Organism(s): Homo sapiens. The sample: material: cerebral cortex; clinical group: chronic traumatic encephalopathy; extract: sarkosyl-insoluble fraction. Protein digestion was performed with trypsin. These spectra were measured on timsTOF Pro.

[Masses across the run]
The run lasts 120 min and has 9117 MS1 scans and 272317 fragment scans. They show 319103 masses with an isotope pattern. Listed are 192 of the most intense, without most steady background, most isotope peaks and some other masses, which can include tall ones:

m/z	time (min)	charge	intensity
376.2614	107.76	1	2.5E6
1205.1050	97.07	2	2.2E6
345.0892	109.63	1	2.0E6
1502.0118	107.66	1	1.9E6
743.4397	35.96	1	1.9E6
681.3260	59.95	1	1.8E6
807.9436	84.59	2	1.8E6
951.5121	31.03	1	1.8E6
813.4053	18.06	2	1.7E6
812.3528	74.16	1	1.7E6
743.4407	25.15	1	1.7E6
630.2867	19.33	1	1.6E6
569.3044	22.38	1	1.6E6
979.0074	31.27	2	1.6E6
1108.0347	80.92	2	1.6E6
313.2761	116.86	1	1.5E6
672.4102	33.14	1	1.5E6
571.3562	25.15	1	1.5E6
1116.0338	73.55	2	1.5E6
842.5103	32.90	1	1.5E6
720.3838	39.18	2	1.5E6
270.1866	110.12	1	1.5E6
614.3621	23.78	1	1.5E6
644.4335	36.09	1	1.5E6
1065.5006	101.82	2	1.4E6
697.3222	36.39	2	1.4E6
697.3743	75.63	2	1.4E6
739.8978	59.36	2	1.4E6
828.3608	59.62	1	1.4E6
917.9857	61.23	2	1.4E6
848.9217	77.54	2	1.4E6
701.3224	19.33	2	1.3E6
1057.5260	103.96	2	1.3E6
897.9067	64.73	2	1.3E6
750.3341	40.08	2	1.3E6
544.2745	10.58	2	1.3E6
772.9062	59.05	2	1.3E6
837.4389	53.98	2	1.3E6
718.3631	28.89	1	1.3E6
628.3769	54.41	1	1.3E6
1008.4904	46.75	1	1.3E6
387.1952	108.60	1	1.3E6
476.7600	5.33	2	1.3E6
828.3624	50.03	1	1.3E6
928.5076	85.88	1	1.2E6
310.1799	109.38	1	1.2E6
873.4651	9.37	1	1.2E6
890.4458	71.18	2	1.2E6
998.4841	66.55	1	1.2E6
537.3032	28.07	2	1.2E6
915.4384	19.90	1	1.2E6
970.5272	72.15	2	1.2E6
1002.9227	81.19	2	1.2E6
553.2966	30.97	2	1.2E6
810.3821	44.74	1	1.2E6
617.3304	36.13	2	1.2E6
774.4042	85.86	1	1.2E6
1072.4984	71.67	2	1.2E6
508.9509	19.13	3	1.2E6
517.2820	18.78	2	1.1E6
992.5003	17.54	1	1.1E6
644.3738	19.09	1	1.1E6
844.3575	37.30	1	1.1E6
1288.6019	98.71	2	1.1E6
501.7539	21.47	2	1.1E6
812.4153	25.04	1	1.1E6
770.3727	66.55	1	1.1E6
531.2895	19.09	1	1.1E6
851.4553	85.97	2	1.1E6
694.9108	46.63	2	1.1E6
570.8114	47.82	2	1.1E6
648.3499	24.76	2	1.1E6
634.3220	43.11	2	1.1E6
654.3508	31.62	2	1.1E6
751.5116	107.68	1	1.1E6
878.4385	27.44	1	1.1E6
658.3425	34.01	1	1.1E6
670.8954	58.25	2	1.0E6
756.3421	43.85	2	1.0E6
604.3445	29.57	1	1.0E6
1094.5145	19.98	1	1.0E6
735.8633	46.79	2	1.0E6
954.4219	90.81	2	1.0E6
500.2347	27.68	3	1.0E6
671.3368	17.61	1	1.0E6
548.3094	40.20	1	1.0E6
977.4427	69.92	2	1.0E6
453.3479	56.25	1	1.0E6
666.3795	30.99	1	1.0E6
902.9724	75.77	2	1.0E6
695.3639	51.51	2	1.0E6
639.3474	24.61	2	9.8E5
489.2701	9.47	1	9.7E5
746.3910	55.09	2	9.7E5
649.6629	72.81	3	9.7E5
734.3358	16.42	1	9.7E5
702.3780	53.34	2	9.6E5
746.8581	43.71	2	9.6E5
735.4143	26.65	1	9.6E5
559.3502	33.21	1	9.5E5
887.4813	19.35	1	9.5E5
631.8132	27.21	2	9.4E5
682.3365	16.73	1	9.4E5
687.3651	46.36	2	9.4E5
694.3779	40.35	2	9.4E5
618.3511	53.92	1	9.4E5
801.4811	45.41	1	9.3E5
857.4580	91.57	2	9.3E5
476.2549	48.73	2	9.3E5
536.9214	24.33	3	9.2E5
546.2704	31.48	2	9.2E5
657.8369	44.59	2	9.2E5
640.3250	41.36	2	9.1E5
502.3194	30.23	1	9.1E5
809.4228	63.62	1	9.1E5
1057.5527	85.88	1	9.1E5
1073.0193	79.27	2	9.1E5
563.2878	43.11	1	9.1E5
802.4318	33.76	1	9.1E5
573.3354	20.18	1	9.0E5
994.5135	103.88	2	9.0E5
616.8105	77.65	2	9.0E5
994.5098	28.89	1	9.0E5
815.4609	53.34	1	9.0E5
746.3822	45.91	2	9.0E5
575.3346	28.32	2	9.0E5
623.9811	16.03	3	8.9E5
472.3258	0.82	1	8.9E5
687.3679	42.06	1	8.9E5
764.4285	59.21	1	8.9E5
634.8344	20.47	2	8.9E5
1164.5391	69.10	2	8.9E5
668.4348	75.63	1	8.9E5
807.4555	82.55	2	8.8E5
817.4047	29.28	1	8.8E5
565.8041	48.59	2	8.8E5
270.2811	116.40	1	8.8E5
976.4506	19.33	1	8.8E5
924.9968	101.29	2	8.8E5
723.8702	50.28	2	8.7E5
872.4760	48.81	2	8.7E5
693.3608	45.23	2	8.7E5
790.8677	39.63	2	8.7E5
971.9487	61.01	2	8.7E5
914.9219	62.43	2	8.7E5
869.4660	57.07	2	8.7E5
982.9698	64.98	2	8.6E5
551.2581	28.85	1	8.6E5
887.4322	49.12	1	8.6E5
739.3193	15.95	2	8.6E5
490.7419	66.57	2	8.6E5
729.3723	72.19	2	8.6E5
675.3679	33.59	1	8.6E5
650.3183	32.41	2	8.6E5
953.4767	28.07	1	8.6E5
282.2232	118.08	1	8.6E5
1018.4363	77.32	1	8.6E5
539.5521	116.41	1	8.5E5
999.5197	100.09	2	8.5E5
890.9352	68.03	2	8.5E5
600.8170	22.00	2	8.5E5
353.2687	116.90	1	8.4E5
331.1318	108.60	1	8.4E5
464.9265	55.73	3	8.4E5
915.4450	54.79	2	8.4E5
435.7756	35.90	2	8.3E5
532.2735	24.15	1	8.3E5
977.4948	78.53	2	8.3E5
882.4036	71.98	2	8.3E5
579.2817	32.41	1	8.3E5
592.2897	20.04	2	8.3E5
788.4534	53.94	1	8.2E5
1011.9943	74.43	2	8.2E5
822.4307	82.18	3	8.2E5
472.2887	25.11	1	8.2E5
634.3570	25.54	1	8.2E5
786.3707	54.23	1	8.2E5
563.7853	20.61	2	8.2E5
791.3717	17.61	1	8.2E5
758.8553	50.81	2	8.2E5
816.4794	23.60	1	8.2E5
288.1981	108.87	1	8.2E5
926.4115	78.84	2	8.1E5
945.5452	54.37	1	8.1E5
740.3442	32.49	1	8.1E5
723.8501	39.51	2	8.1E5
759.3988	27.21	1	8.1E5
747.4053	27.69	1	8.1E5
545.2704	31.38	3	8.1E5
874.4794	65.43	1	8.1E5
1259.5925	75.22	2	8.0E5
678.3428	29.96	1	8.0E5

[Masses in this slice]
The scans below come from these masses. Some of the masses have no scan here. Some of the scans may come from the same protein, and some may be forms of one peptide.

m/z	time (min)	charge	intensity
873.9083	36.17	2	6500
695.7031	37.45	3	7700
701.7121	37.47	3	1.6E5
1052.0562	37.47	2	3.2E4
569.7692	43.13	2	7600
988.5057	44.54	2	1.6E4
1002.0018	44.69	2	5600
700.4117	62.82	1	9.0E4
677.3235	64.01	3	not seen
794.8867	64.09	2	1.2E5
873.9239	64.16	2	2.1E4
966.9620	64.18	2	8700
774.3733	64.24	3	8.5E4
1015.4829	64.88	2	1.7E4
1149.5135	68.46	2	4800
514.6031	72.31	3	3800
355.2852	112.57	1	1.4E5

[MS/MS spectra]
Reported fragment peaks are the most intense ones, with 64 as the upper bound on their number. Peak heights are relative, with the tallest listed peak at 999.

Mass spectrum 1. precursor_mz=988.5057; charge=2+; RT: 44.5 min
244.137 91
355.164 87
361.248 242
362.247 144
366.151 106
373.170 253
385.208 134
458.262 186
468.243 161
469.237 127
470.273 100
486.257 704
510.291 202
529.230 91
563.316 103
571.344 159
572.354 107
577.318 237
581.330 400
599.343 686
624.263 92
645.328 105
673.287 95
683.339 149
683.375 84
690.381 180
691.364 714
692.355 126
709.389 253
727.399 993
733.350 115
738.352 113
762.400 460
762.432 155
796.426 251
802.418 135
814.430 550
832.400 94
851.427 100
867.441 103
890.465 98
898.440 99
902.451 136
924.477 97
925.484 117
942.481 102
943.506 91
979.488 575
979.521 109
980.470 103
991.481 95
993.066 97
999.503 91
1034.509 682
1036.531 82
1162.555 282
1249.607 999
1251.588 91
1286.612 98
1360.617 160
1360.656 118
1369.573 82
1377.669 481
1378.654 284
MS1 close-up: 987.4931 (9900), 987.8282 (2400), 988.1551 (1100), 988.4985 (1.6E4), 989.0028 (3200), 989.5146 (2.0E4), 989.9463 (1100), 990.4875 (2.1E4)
Top candidate: TAAELLQSQGSQAGGSQ(+0.98)TLK - 95%
Protein: Septin-6 (SEPTIN6, Q14141)
Peaks accounted for: 355.164 -> b4-18, 361.248 -> y3, 373.170 -> b4, 385.208 -> internal AAEL, 458.262 -> a5, 468.243 -> b5-18, 486.257 -> b5, 571.344 -> a6, 577.318 -> y5, 581.330 -> b6-18, 599.343 -> b6, 691.364 -> y7, 709.389 -> b7-18, 727.399 -> b7, 762.400 -> y8, 796.426 -> b8-18, 802.418 -> y16(2+), 814.430 -> b8, 890.465 -> y9, 902.451 -> y18(2+), 924.477 -> b9-18, 942.481 -> b9, 979.488 -> parent-18(2+), 999.503 -> b10, 1034.509 -> y11, 1162.555 -> y12, 1249.607 -> y13, 1360.617 -> y14-17, 1377.669 -> y14

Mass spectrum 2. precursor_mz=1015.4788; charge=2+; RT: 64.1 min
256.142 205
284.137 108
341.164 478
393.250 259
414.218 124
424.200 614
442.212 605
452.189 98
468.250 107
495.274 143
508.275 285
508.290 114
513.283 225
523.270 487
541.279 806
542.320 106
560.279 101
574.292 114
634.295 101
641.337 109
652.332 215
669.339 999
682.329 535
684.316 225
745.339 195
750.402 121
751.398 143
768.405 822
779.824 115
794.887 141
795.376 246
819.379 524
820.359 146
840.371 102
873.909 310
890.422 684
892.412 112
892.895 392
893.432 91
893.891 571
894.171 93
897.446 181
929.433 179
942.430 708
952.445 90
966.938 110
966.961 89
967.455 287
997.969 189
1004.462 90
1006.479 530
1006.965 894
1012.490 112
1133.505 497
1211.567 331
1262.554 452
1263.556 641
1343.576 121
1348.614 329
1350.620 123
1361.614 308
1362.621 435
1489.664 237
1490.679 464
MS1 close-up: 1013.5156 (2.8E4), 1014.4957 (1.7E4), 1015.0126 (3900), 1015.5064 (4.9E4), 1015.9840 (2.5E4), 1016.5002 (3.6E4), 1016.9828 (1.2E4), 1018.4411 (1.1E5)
Top candidate: PWGTVQVENEAHC(+71.04)DFVK - 99%
Protein: Septin-6 (SEPTIN6, Q14141)
Peaks accounted for: 256.142 -> a2, 284.137 -> b2, 341.164 -> b3, 393.250 -> y3, 424.200 -> b4-18, 442.212 -> b4, 452.189 -> internal NEAH, 508.275 -> y4, 513.283 -> a5, 523.270 -> b5-18, 541.279 -> b5, 641.337 -> a6, 669.339 -> b6, 682.329 -> y5, 745.339 -> y12(2+), 750.402 -> b7-18, 768.405 -> b7, 794.887 -> y13(2+), 819.379 -> y6, 873.909 -> y15(2+), 890.422 -> y7, 892.895 -> b15(2+), 897.446 -> b8, 942.430 -> b16(2+), 966.938 -> y16(2+), 1006.479 -> parent-18(2+), 1006.965 -> parent-17(2+), 1133.505 -> y9, 1211.567 -> b11, 1262.554 -> y10, 1263.556 -> y10 iso1, 1348.614 -> b12, 1361.614 -> y11, 1362.621 -> y11 iso1, 1489.664 -> y12

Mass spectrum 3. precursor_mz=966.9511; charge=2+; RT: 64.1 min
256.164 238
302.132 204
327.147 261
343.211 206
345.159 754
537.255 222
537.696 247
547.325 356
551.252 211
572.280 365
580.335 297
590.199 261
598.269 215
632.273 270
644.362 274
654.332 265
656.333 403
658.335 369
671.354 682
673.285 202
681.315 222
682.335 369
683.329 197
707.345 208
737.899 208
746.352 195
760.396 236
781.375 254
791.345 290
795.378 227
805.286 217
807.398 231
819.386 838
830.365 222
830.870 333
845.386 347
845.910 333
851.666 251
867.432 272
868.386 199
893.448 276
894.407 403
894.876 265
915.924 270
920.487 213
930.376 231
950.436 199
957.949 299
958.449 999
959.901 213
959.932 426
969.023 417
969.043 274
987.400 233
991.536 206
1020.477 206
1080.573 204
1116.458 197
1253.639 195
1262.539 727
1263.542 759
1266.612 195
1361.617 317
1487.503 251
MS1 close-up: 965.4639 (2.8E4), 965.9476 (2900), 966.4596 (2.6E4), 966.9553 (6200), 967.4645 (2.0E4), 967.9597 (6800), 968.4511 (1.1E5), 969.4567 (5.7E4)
Top candidate: WGTVQVENEAHC(+71.04)DFVK - 45%; none of these - 55%
Protein: Septin-6 (SEPTIN6, Q14141), if the peptide is right
Peaks accounted for: 327.147 -> b3-18, 345.159 -> b3, 572.280 -> b5, 654.332 -> b6-17, 671.354 -> b6, 681.315 -> y11(2+), 682.335 -> y5, 819.386 -> y6, 845.386 -> y14(2+), 957.949 -> parent-18(2+), 958.449 -> parent-17(2+), 1116.458 -> y9-17, 1262.539 -> y10, 1263.542 -> y10 iso1, 1361.617 -> y11

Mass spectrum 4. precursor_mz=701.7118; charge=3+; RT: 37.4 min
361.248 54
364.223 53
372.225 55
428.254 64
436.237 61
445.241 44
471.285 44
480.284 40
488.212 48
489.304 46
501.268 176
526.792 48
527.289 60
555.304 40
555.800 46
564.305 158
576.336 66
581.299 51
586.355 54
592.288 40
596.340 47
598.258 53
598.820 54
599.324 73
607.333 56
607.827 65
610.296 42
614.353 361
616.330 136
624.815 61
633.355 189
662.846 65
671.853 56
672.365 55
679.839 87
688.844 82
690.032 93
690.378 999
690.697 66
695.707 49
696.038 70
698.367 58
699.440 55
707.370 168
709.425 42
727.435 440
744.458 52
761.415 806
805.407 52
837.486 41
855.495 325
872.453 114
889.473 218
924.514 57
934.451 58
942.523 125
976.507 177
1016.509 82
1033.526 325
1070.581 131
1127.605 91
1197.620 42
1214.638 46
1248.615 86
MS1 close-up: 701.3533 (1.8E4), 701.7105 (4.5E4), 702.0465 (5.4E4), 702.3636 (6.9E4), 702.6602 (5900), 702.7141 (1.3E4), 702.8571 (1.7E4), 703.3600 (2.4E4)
Top candidate: KTAAELLQSQGSQAGGSQTLK - 99%
Protein: Septin-6 (SEPTIN6, Q14141)
Peaks accounted for: 361.248 -> y3, 364.223 -> b7(2+), 372.225 -> b4, 428.254 -> b8(2+), 436.237 -> y9-18(2+), 445.241 -> y9(2+), 489.304 -> y4, 501.268 -> b5, 526.792 -> b10-18(2+), 527.289 -> b10-17(2+), 555.304 -> b11-18(2+), 555.800 -> b11-17(2+), 564.305 -> b11(2+), 576.336 -> y5, 581.299 -> y12(2+), 586.355 -> a6, 596.340 -> b6-18, 598.820 -> b12-18(2+), 599.324 -> b12-18(2+) iso1, 607.827 -> b12(2+), 614.353 -> b6, 616.330 -> y6-17, 624.815 -> y13(2+), 633.355 -> y6, 662.846 -> b13-18(2+), 671.853 -> b13(2+), 672.365 -> y7-18, 679.839 -> y14-18(2+), 688.844 -> y14(2+), 690.378 -> y7, 695.707 -> parent-18(3+), 696.038 -> parent-17(3+), 698.367 -> b14-18(2+), 699.440 -> a7, 707.370 -> b14(2+), 709.425 -> b7-18, 727.435 -> b7, 761.415 -> y8, 837.486 -> b8-18, 855.495 -> b8, 872.453 -> y9-17, 889.473 -> y9, 924.514 -> b9-18, 942.523 -> b9, 976.507 -> y10, 1016.509 -> y11-17, 1033.526 -> y11, 1070.581 -> b10, 1127.605 -> b11, 1197.620 -> b12-17, 1214.638 -> b12, 1248.615 -> y13

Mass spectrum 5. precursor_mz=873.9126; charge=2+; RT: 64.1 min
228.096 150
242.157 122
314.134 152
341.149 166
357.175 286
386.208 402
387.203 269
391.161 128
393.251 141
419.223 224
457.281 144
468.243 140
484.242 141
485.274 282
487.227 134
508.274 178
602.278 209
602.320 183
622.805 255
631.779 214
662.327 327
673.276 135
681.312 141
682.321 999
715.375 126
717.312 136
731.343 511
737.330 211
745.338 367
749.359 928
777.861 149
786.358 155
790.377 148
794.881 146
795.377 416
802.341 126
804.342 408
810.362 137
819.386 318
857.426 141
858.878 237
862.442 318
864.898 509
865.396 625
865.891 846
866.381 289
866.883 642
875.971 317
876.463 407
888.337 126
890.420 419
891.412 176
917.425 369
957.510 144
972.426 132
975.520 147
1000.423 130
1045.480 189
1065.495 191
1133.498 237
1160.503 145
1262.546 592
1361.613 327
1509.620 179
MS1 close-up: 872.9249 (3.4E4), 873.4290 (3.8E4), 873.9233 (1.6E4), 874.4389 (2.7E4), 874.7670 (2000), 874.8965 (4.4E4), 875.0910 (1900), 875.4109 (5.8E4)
Relative to scan 2, the neutral mass is about 283.13 Da lighter. Shared peaks include scan 2's y5, y6, y7, y9, y10, y11, y12(2+) and y13(2+). Moved by the same mass: that scan's b6 to 386.208 (b4 here), b7 to 485.274 (b5 here), b12 to 1065.495 (b10 here).
Top candidate: GTVQVENEAHC(+71.04)DFVK - 99%
Protein: Septin-6 (SEPTIN6, Q14141)
Peaks accounted for: 357.175 -> internal QVE, 386.208 -> b4, 393.251 -> y3, 468.243 -> b5-17, 485.274 -> b5, 508.274 -> y4, 631.779 -> y10(2+), 681.312 -> y11(2+), 682.321 -> y5, 745.338 -> y12(2+), 786.358 -> y13-17(2+), 794.881 -> y13(2+), 802.341 -> y6-17, 819.386 -> y6, 864.898 -> parent-18(2+), 865.396 -> parent-17(2+), 865.891 -> parent-17(2+) iso1, 890.420 -> y7, 1065.495 -> b10, 1133.498 -> y9, 1262.546 -> y10, 1361.613 -> y11

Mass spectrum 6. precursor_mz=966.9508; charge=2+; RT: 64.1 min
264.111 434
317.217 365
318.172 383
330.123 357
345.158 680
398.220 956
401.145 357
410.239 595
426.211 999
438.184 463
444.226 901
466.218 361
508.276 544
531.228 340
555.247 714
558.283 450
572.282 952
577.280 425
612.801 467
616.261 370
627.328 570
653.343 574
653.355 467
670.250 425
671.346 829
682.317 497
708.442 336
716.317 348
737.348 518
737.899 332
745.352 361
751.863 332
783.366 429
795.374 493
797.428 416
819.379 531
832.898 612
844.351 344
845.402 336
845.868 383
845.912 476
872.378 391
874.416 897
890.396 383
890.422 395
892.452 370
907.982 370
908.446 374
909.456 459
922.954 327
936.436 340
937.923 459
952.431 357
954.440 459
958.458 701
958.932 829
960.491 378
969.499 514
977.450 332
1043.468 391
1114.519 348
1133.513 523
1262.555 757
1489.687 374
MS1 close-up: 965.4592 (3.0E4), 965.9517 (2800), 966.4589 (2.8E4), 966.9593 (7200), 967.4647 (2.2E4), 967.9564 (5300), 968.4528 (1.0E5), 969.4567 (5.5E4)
Against scan 2, this peptide measures about 97.06 Da lighter. The peaks in common include scan 2's y4, y5, y6, y7, y9, y10, y12 and y12(2+). Shifted by that mass: scan 2's b4 to 345.158 (b3 here), b5 to 444.226 (b4 here), b6 to 572.282 (b5 here), b7 to 671.346 (b6 here), b11 to 1114.519 (b10 here).
Top candidate: WGTVQVENEAHC(+71.04)DFVK - 98%
Protein: Septin-6 (SEPTIN6, Q14141)
Peaks accounted for: 345.158 -> b3, 426.211 -> b4-18, 444.226 -> b4, 508.276 -> y4, 555.247 -> b5-17, 572.282 -> b5, 653.343 -> b6-18, 671.346 -> b6, 682.317 -> y5, 745.352 -> y12(2+), 783.366 -> b7-17, 819.379 -> y6, 844.351 -> b14(2+), 845.402 -> y14(2+), 890.422 -> y7, 1043.468 -> b9, 1114.519 -> b10, 1133.513 -> y9, 1262.555 -> y10, 1489.687 -> y12

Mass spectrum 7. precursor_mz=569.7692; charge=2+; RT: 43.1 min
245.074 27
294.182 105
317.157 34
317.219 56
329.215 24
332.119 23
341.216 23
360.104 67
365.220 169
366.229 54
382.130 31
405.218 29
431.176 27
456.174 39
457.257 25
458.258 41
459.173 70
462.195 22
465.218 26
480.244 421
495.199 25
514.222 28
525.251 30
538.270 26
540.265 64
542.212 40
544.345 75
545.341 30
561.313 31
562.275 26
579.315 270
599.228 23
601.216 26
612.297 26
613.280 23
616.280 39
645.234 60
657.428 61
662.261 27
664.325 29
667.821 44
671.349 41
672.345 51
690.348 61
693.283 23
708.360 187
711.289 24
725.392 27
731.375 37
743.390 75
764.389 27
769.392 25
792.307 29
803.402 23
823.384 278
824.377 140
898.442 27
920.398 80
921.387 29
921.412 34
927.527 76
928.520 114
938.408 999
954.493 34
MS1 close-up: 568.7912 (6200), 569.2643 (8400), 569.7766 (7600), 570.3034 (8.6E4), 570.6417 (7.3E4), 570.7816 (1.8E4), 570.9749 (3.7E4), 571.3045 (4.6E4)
Top candidate: SLDDEVN(+0.98)AFK - 99%
Protein: Septin-6 (SEPTIN6, Q14141)
Peaks accounted for: 294.182 -> y2, 360.104 -> internal DDE, 365.220 -> y3, 431.176 -> b4, 459.173 -> internal DDEV, 480.244 -> y4, 542.212 -> b5-18, 579.315 -> y5, 690.348 -> y6-18, 708.360 -> y6, 823.384 -> y7, 920.398 -> y8-18, 921.387 -> y8-17, 938.408 -> y8

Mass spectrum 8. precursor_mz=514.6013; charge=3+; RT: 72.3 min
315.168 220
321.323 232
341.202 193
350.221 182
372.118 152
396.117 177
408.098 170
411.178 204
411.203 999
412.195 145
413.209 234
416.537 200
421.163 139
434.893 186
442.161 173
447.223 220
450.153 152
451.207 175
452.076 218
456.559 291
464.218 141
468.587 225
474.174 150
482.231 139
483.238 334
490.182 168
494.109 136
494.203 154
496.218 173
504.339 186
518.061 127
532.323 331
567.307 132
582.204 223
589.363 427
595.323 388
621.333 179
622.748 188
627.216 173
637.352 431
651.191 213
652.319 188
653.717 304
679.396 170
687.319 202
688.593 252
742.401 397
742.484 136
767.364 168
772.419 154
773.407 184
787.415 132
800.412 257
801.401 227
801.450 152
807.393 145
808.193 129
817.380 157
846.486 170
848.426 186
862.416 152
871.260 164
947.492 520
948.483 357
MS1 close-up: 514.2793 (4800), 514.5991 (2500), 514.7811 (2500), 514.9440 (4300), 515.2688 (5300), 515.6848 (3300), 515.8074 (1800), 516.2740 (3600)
Top candidate: IHVC(+71.04)LYFIAPTGH - 99%
Protein: Septin-6 (SEPTIN6, Q14141)
Peaks accounted for: 350.221 -> b3, 411.203 -> y4, 451.207 -> internal C(+71.04)LY, 464.218 -> y5-18, 482.231 -> y5, 595.323 -> y6, 637.352 -> b5, 742.401 -> y7, 772.419 -> a6, 800.412 -> b6, 947.492 -> b7

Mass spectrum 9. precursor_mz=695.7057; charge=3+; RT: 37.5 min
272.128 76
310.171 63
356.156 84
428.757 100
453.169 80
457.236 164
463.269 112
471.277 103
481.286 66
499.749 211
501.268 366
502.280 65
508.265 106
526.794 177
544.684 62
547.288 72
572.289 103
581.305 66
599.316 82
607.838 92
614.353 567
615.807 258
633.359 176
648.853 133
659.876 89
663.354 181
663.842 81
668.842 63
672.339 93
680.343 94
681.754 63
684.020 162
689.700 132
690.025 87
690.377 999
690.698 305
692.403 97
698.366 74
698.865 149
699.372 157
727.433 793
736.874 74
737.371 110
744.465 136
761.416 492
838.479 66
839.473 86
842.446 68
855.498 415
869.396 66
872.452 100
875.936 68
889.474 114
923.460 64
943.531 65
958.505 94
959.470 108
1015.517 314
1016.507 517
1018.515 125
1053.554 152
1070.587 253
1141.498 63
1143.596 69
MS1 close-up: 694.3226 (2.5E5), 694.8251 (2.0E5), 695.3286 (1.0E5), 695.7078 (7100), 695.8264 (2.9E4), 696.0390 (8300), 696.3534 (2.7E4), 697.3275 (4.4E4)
Compared with scan 4, the neutral mass is about 18.02 Da lighter. Recurring here: scan 4's b6, b7, b8, b10, y6, y7, y8 and y9. Moved by the same mass, divided by the ion's charge: that scan's b14(2+) to 698.366, y10 to 958.505, y11 to 1015.517, y12(2+) to 572.289, y13(2+) to 615.807.
Top candidate: KTAAELLQSQGS(-18.01)QAGGSQTLK - 90%
Protein: Septin-6 (SEPTIN6, Q14141)
Peaks accounted for: 499.749 -> y11-17(2+), 501.268 -> b5, 508.265 -> y11(2+), 526.794 -> b10-18(2+), 572.289 -> y12(2+), 614.353 -> b6, 615.807 -> y13(2+), 633.359 -> y6, 689.700 -> parent-18(3+), 690.025 -> parent-17(3+), 690.377 -> y7, 698.366 -> b14(2+), 727.433 -> b7, 761.416 -> y8, 855.498 -> b8, 872.452 -> y9-17, 889.474 -> y9, 958.505 -> y10, 1015.517 -> y11, 1053.554 -> b10-17, 1070.587 -> b10

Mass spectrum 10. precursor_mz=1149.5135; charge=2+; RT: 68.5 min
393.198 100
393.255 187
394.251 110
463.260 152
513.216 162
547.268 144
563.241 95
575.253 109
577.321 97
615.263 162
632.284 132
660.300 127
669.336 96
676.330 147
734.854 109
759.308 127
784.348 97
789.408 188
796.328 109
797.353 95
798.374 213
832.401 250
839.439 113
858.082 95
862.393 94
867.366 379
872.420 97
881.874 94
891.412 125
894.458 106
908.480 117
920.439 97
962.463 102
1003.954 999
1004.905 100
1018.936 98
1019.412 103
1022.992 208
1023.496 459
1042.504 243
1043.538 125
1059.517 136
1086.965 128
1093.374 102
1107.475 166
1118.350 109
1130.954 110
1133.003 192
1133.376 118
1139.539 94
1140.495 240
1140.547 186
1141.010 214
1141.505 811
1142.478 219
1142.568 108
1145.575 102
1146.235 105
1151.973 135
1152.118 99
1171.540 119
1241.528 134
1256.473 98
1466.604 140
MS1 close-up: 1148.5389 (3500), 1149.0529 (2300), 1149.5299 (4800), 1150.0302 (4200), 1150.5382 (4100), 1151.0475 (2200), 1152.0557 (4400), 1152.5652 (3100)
Top candidate: QYPWGTVQVENEAHC(+47.98)DFVK - 35%; none of these - 65%
Protein: Septin-6 (SEPTIN6, Q14141), if the peptide is right
Peaks accounted for: 393.255 -> y3, 547.268 -> a4, 575.253 -> b4, 615.263 -> b5-17, 632.284 -> b5, 669.336 -> internal PWGTVQ, 796.328 -> y6, 832.401 -> b7, 862.393 -> y15(2+), 867.366 -> y7, 1003.954 -> y17(2+), 1042.504 -> b9-17, 1059.517 -> b9, 1140.495 -> parent-18(2+), 1141.010 -> parent-17(2+), 1171.540 -> b10-17, 1466.604 -> y12

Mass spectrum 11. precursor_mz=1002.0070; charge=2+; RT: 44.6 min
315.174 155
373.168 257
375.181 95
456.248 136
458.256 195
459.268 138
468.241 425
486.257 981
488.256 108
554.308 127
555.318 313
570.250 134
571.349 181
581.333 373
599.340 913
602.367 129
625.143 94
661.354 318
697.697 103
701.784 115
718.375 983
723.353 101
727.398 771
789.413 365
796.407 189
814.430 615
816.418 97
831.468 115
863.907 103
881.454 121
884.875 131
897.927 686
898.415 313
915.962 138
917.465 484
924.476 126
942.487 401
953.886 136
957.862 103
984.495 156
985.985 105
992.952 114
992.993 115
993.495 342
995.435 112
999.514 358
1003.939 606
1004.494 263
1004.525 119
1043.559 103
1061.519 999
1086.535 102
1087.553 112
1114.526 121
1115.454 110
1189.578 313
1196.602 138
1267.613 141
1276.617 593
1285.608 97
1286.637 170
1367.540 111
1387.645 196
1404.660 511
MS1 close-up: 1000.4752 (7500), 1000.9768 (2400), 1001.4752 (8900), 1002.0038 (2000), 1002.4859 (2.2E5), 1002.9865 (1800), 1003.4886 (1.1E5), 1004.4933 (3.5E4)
Compared with scan 1, the neutral mass is about 27.00 Da heavier. The peaks in common include that scan's b4, b5, b6, b7, b8, b9 and b10. Shifted by that mass: that scan's y7 to 718.375, y8 to 789.413, y9 to 917.465, y11 to 1061.519, y12 to 1189.578.
Top candidate: TAAELLQSQGSQAGGS(+27.99)QTLK - 60%; TAAELLQSQGSQAGGSQT(+27.99)LK - 25%; none of these - 15%
Same sequence; the site is what is uncertain.
Protein: Septin-6 (SEPTIN6, Q14141)
Peaks accounted for under the best match: 373.168 -> b4, 468.241 -> b5-18, 486.257 -> b5, 581.333 -> b6-18, 599.340 -> b6, 661.354 -> y6, 718.375 -> y7, 727.398 -> b7, 789.413 -> y8, 796.407 -> b8-18, 814.430 -> b8, 915.962 -> y18(2+), 917.465 -> y9, 924.476 -> b9-18, 942.487 -> b9, 992.993 -> parent-18(2+), 993.495 -> parent-17(2+), 999.514 -> b10, 1004.494 -> y10, 1061.519 -> y11, 1086.535 -> b11, 1189.578 -> y12, 1196.602 -> b12-18, 1267.613 -> b13-18, 1276.617 -> y13, 1387.645 -> y14-17, 1404.660 -> y14

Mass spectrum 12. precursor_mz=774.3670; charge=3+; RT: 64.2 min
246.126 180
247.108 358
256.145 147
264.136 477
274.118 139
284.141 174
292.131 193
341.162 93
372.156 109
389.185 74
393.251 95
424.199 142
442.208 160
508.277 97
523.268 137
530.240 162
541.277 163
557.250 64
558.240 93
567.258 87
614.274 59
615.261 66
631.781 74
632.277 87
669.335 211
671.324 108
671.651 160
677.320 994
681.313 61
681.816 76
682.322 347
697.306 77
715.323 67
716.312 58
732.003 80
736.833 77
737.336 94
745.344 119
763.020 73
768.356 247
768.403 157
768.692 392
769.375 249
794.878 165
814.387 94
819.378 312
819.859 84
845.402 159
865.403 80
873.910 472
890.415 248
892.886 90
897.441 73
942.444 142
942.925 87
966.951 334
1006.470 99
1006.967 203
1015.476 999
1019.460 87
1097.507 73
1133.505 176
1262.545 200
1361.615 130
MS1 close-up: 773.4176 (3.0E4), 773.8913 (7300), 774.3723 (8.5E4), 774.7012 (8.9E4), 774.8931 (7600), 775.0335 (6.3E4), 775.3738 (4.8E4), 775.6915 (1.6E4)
Compared with scan 2, the neutral mass is about 291.14 Da heavier. Recurring here: that scan's y7, y9, y10, y11, y12(2+), y13(2+), y15(2+) and y16(2+).
Top candidate: QYPWGTVQVENEAHC(+71.04)DFVK - 99%
Protein: Septin-6 (SEPTIN6, Q14141)
Peaks accounted for: 246.126 -> y4-17(2+), 256.145 -> internal PW-28, 264.136 -> a2, 274.118 -> b2-18, 284.141 -> internal PW, 292.131 -> b2, 341.162 -> internal PWG, 372.156 -> b3-17, 389.185 -> b3, 393.251 -> y3, 442.208 -> internal PWGT, 508.277 -> y4, 541.277 -> internal PWGTV, 557.250 -> b4-18, 558.240 -> b4-17, 567.258 -> y9(2+), 614.274 -> b5-18, 615.261 -> b5-17, 631.781 -> y10(2+), 632.277 -> b5, 669.335 -> internal PWGTVQ, 677.320 -> y17(3+), 681.313 -> y11(2+), 681.816 -> y11(2+) iso1, 682.322 -> y5, 715.323 -> b6-18, 716.312 -> b6-17, 736.833 -> y12-17(2+), 737.336 -> y12-17(2+) iso1, 745.344 -> y12(2+), 768.356 -> parent-18(3+), 768.692 -> parent-17(3+), 794.878 -> y13(2+), 814.387 -> b7-18, 819.378 -> y6, 845.402 -> y14(2+), 865.403 -> y15-17(2+), 873.910 -> y15(2+), 890.415 -> y7, 942.444 -> b8-18, 966.951 -> y16(2+), 1006.470 -> y17-18(2+), 1006.967 -> y17-17(2+), 1015.476 -> y17(2+), 1019.460 -> y8, 1133.505 -> y9, 1262.545 -> y10, 1361.615 -> y11

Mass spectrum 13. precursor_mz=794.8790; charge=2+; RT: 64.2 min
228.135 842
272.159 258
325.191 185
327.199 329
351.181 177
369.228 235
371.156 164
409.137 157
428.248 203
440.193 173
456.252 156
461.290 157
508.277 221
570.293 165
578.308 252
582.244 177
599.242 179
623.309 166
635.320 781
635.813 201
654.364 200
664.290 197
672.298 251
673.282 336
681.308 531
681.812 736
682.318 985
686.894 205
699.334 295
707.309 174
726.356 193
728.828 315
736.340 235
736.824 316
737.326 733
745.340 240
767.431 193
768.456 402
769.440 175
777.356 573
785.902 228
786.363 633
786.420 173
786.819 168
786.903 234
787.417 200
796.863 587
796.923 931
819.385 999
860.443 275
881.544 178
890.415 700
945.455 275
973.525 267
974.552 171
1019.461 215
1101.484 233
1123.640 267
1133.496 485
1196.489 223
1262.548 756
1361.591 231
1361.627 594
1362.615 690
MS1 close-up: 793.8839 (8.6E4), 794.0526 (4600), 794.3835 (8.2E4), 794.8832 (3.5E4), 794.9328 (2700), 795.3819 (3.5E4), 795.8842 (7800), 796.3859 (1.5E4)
Compared with scan 5, the neutral mass is about 158.07 Da lighter. Shared peaks include that scan's y5, y6, y7, y9, y10, y11, y11(2+) and y12(2+). Moved by the same mass: that scan's b4 to 228.135 (b2 here), b5 to 327.199 (b3 here).
Top candidate: VQVENEAHC(+71.04)DFVK - 99%
Protein: Septin-6 (SEPTIN6, Q14141)
Peaks accounted for: 228.135 -> b2, 327.199 -> b3, 428.248 -> a4, 456.252 -> b4, 508.277 -> y4, 570.293 -> b5, 672.298 -> b11(2+), 681.308 -> y11(2+), 681.812 -> y11(2+) iso1, 682.318 -> y5, 699.334 -> b6, 736.340 -> y12-18(2+), 736.824 -> y12-17(2+), 745.340 -> y12(2+), 786.363 -> parent-17(2+), 819.385 -> y6, 890.415 -> y7, 1019.461 -> y8, 1133.496 -> y9, 1196.489 -> b10, 1262.548 -> y10, 1361.627 -> y11

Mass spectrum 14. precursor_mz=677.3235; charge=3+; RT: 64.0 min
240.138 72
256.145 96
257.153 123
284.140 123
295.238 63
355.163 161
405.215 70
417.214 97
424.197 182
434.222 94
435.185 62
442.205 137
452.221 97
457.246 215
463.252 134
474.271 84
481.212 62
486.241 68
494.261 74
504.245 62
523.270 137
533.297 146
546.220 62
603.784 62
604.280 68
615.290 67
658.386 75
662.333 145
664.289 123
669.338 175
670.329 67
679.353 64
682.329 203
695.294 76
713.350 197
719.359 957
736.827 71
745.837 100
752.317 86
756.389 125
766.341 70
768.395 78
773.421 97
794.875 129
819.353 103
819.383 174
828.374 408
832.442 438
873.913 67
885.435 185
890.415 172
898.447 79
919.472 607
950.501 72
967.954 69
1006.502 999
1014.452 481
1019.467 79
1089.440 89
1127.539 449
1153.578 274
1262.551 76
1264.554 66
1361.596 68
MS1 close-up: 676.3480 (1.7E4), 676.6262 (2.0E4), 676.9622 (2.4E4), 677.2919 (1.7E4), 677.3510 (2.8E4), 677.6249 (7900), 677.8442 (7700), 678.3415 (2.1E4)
The same neutral mass as scan 2, in a different charge state and at about the same time. Shared peaks include that scan's b7, y5, y6, y7, y10, y11, y13(2+) and y15(2+).
Top candidate: PWGTVQVENEAHC(+71.04)DFVK - 99%
Protein: Septin-6 (SEPTIN6, Q14141)
Peaks accounted for: 256.145 -> a2, 284.140 -> b2, 424.197 -> b4-18, 442.205 -> b4, 523.270 -> b5-18, 669.338 -> b6, 682.329 -> y5, 736.827 -> y12-17(2+), 768.395 -> b7, 794.875 -> y13(2+), 819.353 -> b14(2+), 819.383 -> y6, 873.913 -> y15(2+), 890.415 -> y7, 1019.467 -> y8, 1262.551 -> y10, 1361.596 -> y11

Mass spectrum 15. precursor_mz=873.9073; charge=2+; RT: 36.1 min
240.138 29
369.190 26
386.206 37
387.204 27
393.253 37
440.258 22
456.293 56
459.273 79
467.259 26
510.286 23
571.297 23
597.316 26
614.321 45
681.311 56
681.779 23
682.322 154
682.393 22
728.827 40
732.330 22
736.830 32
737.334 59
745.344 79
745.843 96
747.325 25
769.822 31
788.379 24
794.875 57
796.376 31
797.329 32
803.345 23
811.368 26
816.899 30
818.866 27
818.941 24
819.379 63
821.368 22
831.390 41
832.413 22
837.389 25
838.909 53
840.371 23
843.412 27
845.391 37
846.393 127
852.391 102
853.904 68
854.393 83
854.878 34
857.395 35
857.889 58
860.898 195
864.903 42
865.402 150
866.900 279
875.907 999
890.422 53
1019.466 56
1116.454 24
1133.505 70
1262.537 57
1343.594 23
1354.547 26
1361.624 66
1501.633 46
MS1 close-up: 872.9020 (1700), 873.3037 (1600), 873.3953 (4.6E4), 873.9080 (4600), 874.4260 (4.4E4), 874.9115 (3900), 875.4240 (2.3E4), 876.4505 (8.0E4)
Same precursor as scan 5, but 28 min earlier. Recurring here: scan 5's y6, y7, y9, y10, y11, y11(2+), y12(2+) and y13(2+).
Top candidate: GTVQVENEAHC(+71.04)DFVK - 99%
Protein: Septin-6 (SEPTIN6, Q14141)
Peaks accounted for: 240.138 -> b3-18, 386.206 -> b4, 393.253 -> y3, 467.259 -> b5-18, 614.321 -> b6, 681.311 -> y11(2+), 682.322 -> y5, 736.830 -> y12-17(2+), 745.344 -> y12(2+), 745.843 -> y12(2+) iso1, 794.875 -> y13(2+), 819.379 -> y6, 840.371 -> b8-17, 845.391 -> y14(2+), 857.395 -> b8, 864.903 -> parent-18(2+), 865.402 -> parent-17(2+), 890.422 -> y7, 1019.466 -> y8, 1133.505 -> y9, 1262.537 -> y10, 1343.594 -> y11-18, 1354.547 -> b12, 1361.624 -> y11, 1501.633 -> b13

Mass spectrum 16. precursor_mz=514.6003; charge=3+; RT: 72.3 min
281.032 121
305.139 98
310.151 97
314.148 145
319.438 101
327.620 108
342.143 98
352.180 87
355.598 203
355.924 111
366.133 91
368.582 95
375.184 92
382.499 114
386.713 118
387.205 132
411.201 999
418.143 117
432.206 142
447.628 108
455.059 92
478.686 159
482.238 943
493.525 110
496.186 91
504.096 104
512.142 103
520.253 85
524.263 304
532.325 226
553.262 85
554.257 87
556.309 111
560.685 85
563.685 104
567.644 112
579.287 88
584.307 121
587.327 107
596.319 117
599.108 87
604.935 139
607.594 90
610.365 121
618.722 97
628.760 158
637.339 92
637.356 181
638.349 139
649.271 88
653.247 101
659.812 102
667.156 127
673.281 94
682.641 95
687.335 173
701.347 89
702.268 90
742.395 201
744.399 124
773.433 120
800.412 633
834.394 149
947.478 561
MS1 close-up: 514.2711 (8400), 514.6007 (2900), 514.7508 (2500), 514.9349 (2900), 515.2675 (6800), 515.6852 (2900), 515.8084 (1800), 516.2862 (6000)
Same precursor as scan 8 and at about the same time. Shared peaks include that scan's b5, b6, b7, y4, y5 and y7.
Top candidate: IHVC(+71.04)LYFIAPTGH - 99%
Protein: Septin-6 (SEPTIN6, Q14141)
Peaks accounted for: 314.148 -> y3, 387.205 -> internal VC(+71.04)L, 411.201 -> y4, 482.238 -> y5, 524.263 -> b4, 637.339 -> y11-18(2+), 637.356 -> b5, 742.395 -> y7, 800.412 -> b6, 947.478 -> b7

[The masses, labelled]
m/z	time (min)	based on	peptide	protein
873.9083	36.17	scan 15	GTVQVENEAHC(+71.04)DFVK	SEPTIN6
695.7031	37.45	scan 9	KTAAELLQSQGS(-18.01)QAGGSQTLK	SEPTIN6
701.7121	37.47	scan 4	KTAAELLQSQGSQAGGSQTLK	SEPTIN6
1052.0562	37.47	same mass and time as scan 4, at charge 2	KTAAELLQSQGSQAGGSQTLK	SEPTIN6
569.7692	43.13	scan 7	SLDDEVN(+0.98)AFK	SEPTIN6
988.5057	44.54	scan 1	TAAELLQSQGSQAGGSQ(+0.98)TLK	SEPTIN6
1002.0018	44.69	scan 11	TAAELLQSQGSQAGGS(+27.99)QTLK (site uncertain)	SEPTIN6
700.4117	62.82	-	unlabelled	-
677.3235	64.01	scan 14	PWGTVQVENEAHC(+71.04)DFVK	SEPTIN6
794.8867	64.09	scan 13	VQVENEAHC(+71.04)DFVK	SEPTIN6
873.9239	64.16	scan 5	GTVQVENEAHC(+71.04)DFVK	SEPTIN6
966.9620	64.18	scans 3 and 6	WGTVQVENEAHC(+71.04)DFVK	SEPTIN6
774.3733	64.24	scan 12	QYPWGTVQVENEAHC(+71.04)DFVK	SEPTIN6
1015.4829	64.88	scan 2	PWGTVQVENEAHC(+71.04)DFVK	SEPTIN6
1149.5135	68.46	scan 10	QYPWGTVQVENEAHC(+47.98)DFVK (only a guess)	SEPTIN6, if the peptide is right
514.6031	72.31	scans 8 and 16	IHVC(+71.04)LYFIAPTGH	SEPTIN6
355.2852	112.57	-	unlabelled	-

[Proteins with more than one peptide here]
- Scans 1, 2, 4, 5, 6, 7, 8, 9, 11, 12, 13, 14, 15 and 16: 9 peptides of Septin-6 (SEPTIN6, Q14141). These scans cover residues 148-160, 255-273, 388-397 and 400-420 of its 434 residues. Scans 3 and 10 may belong here too.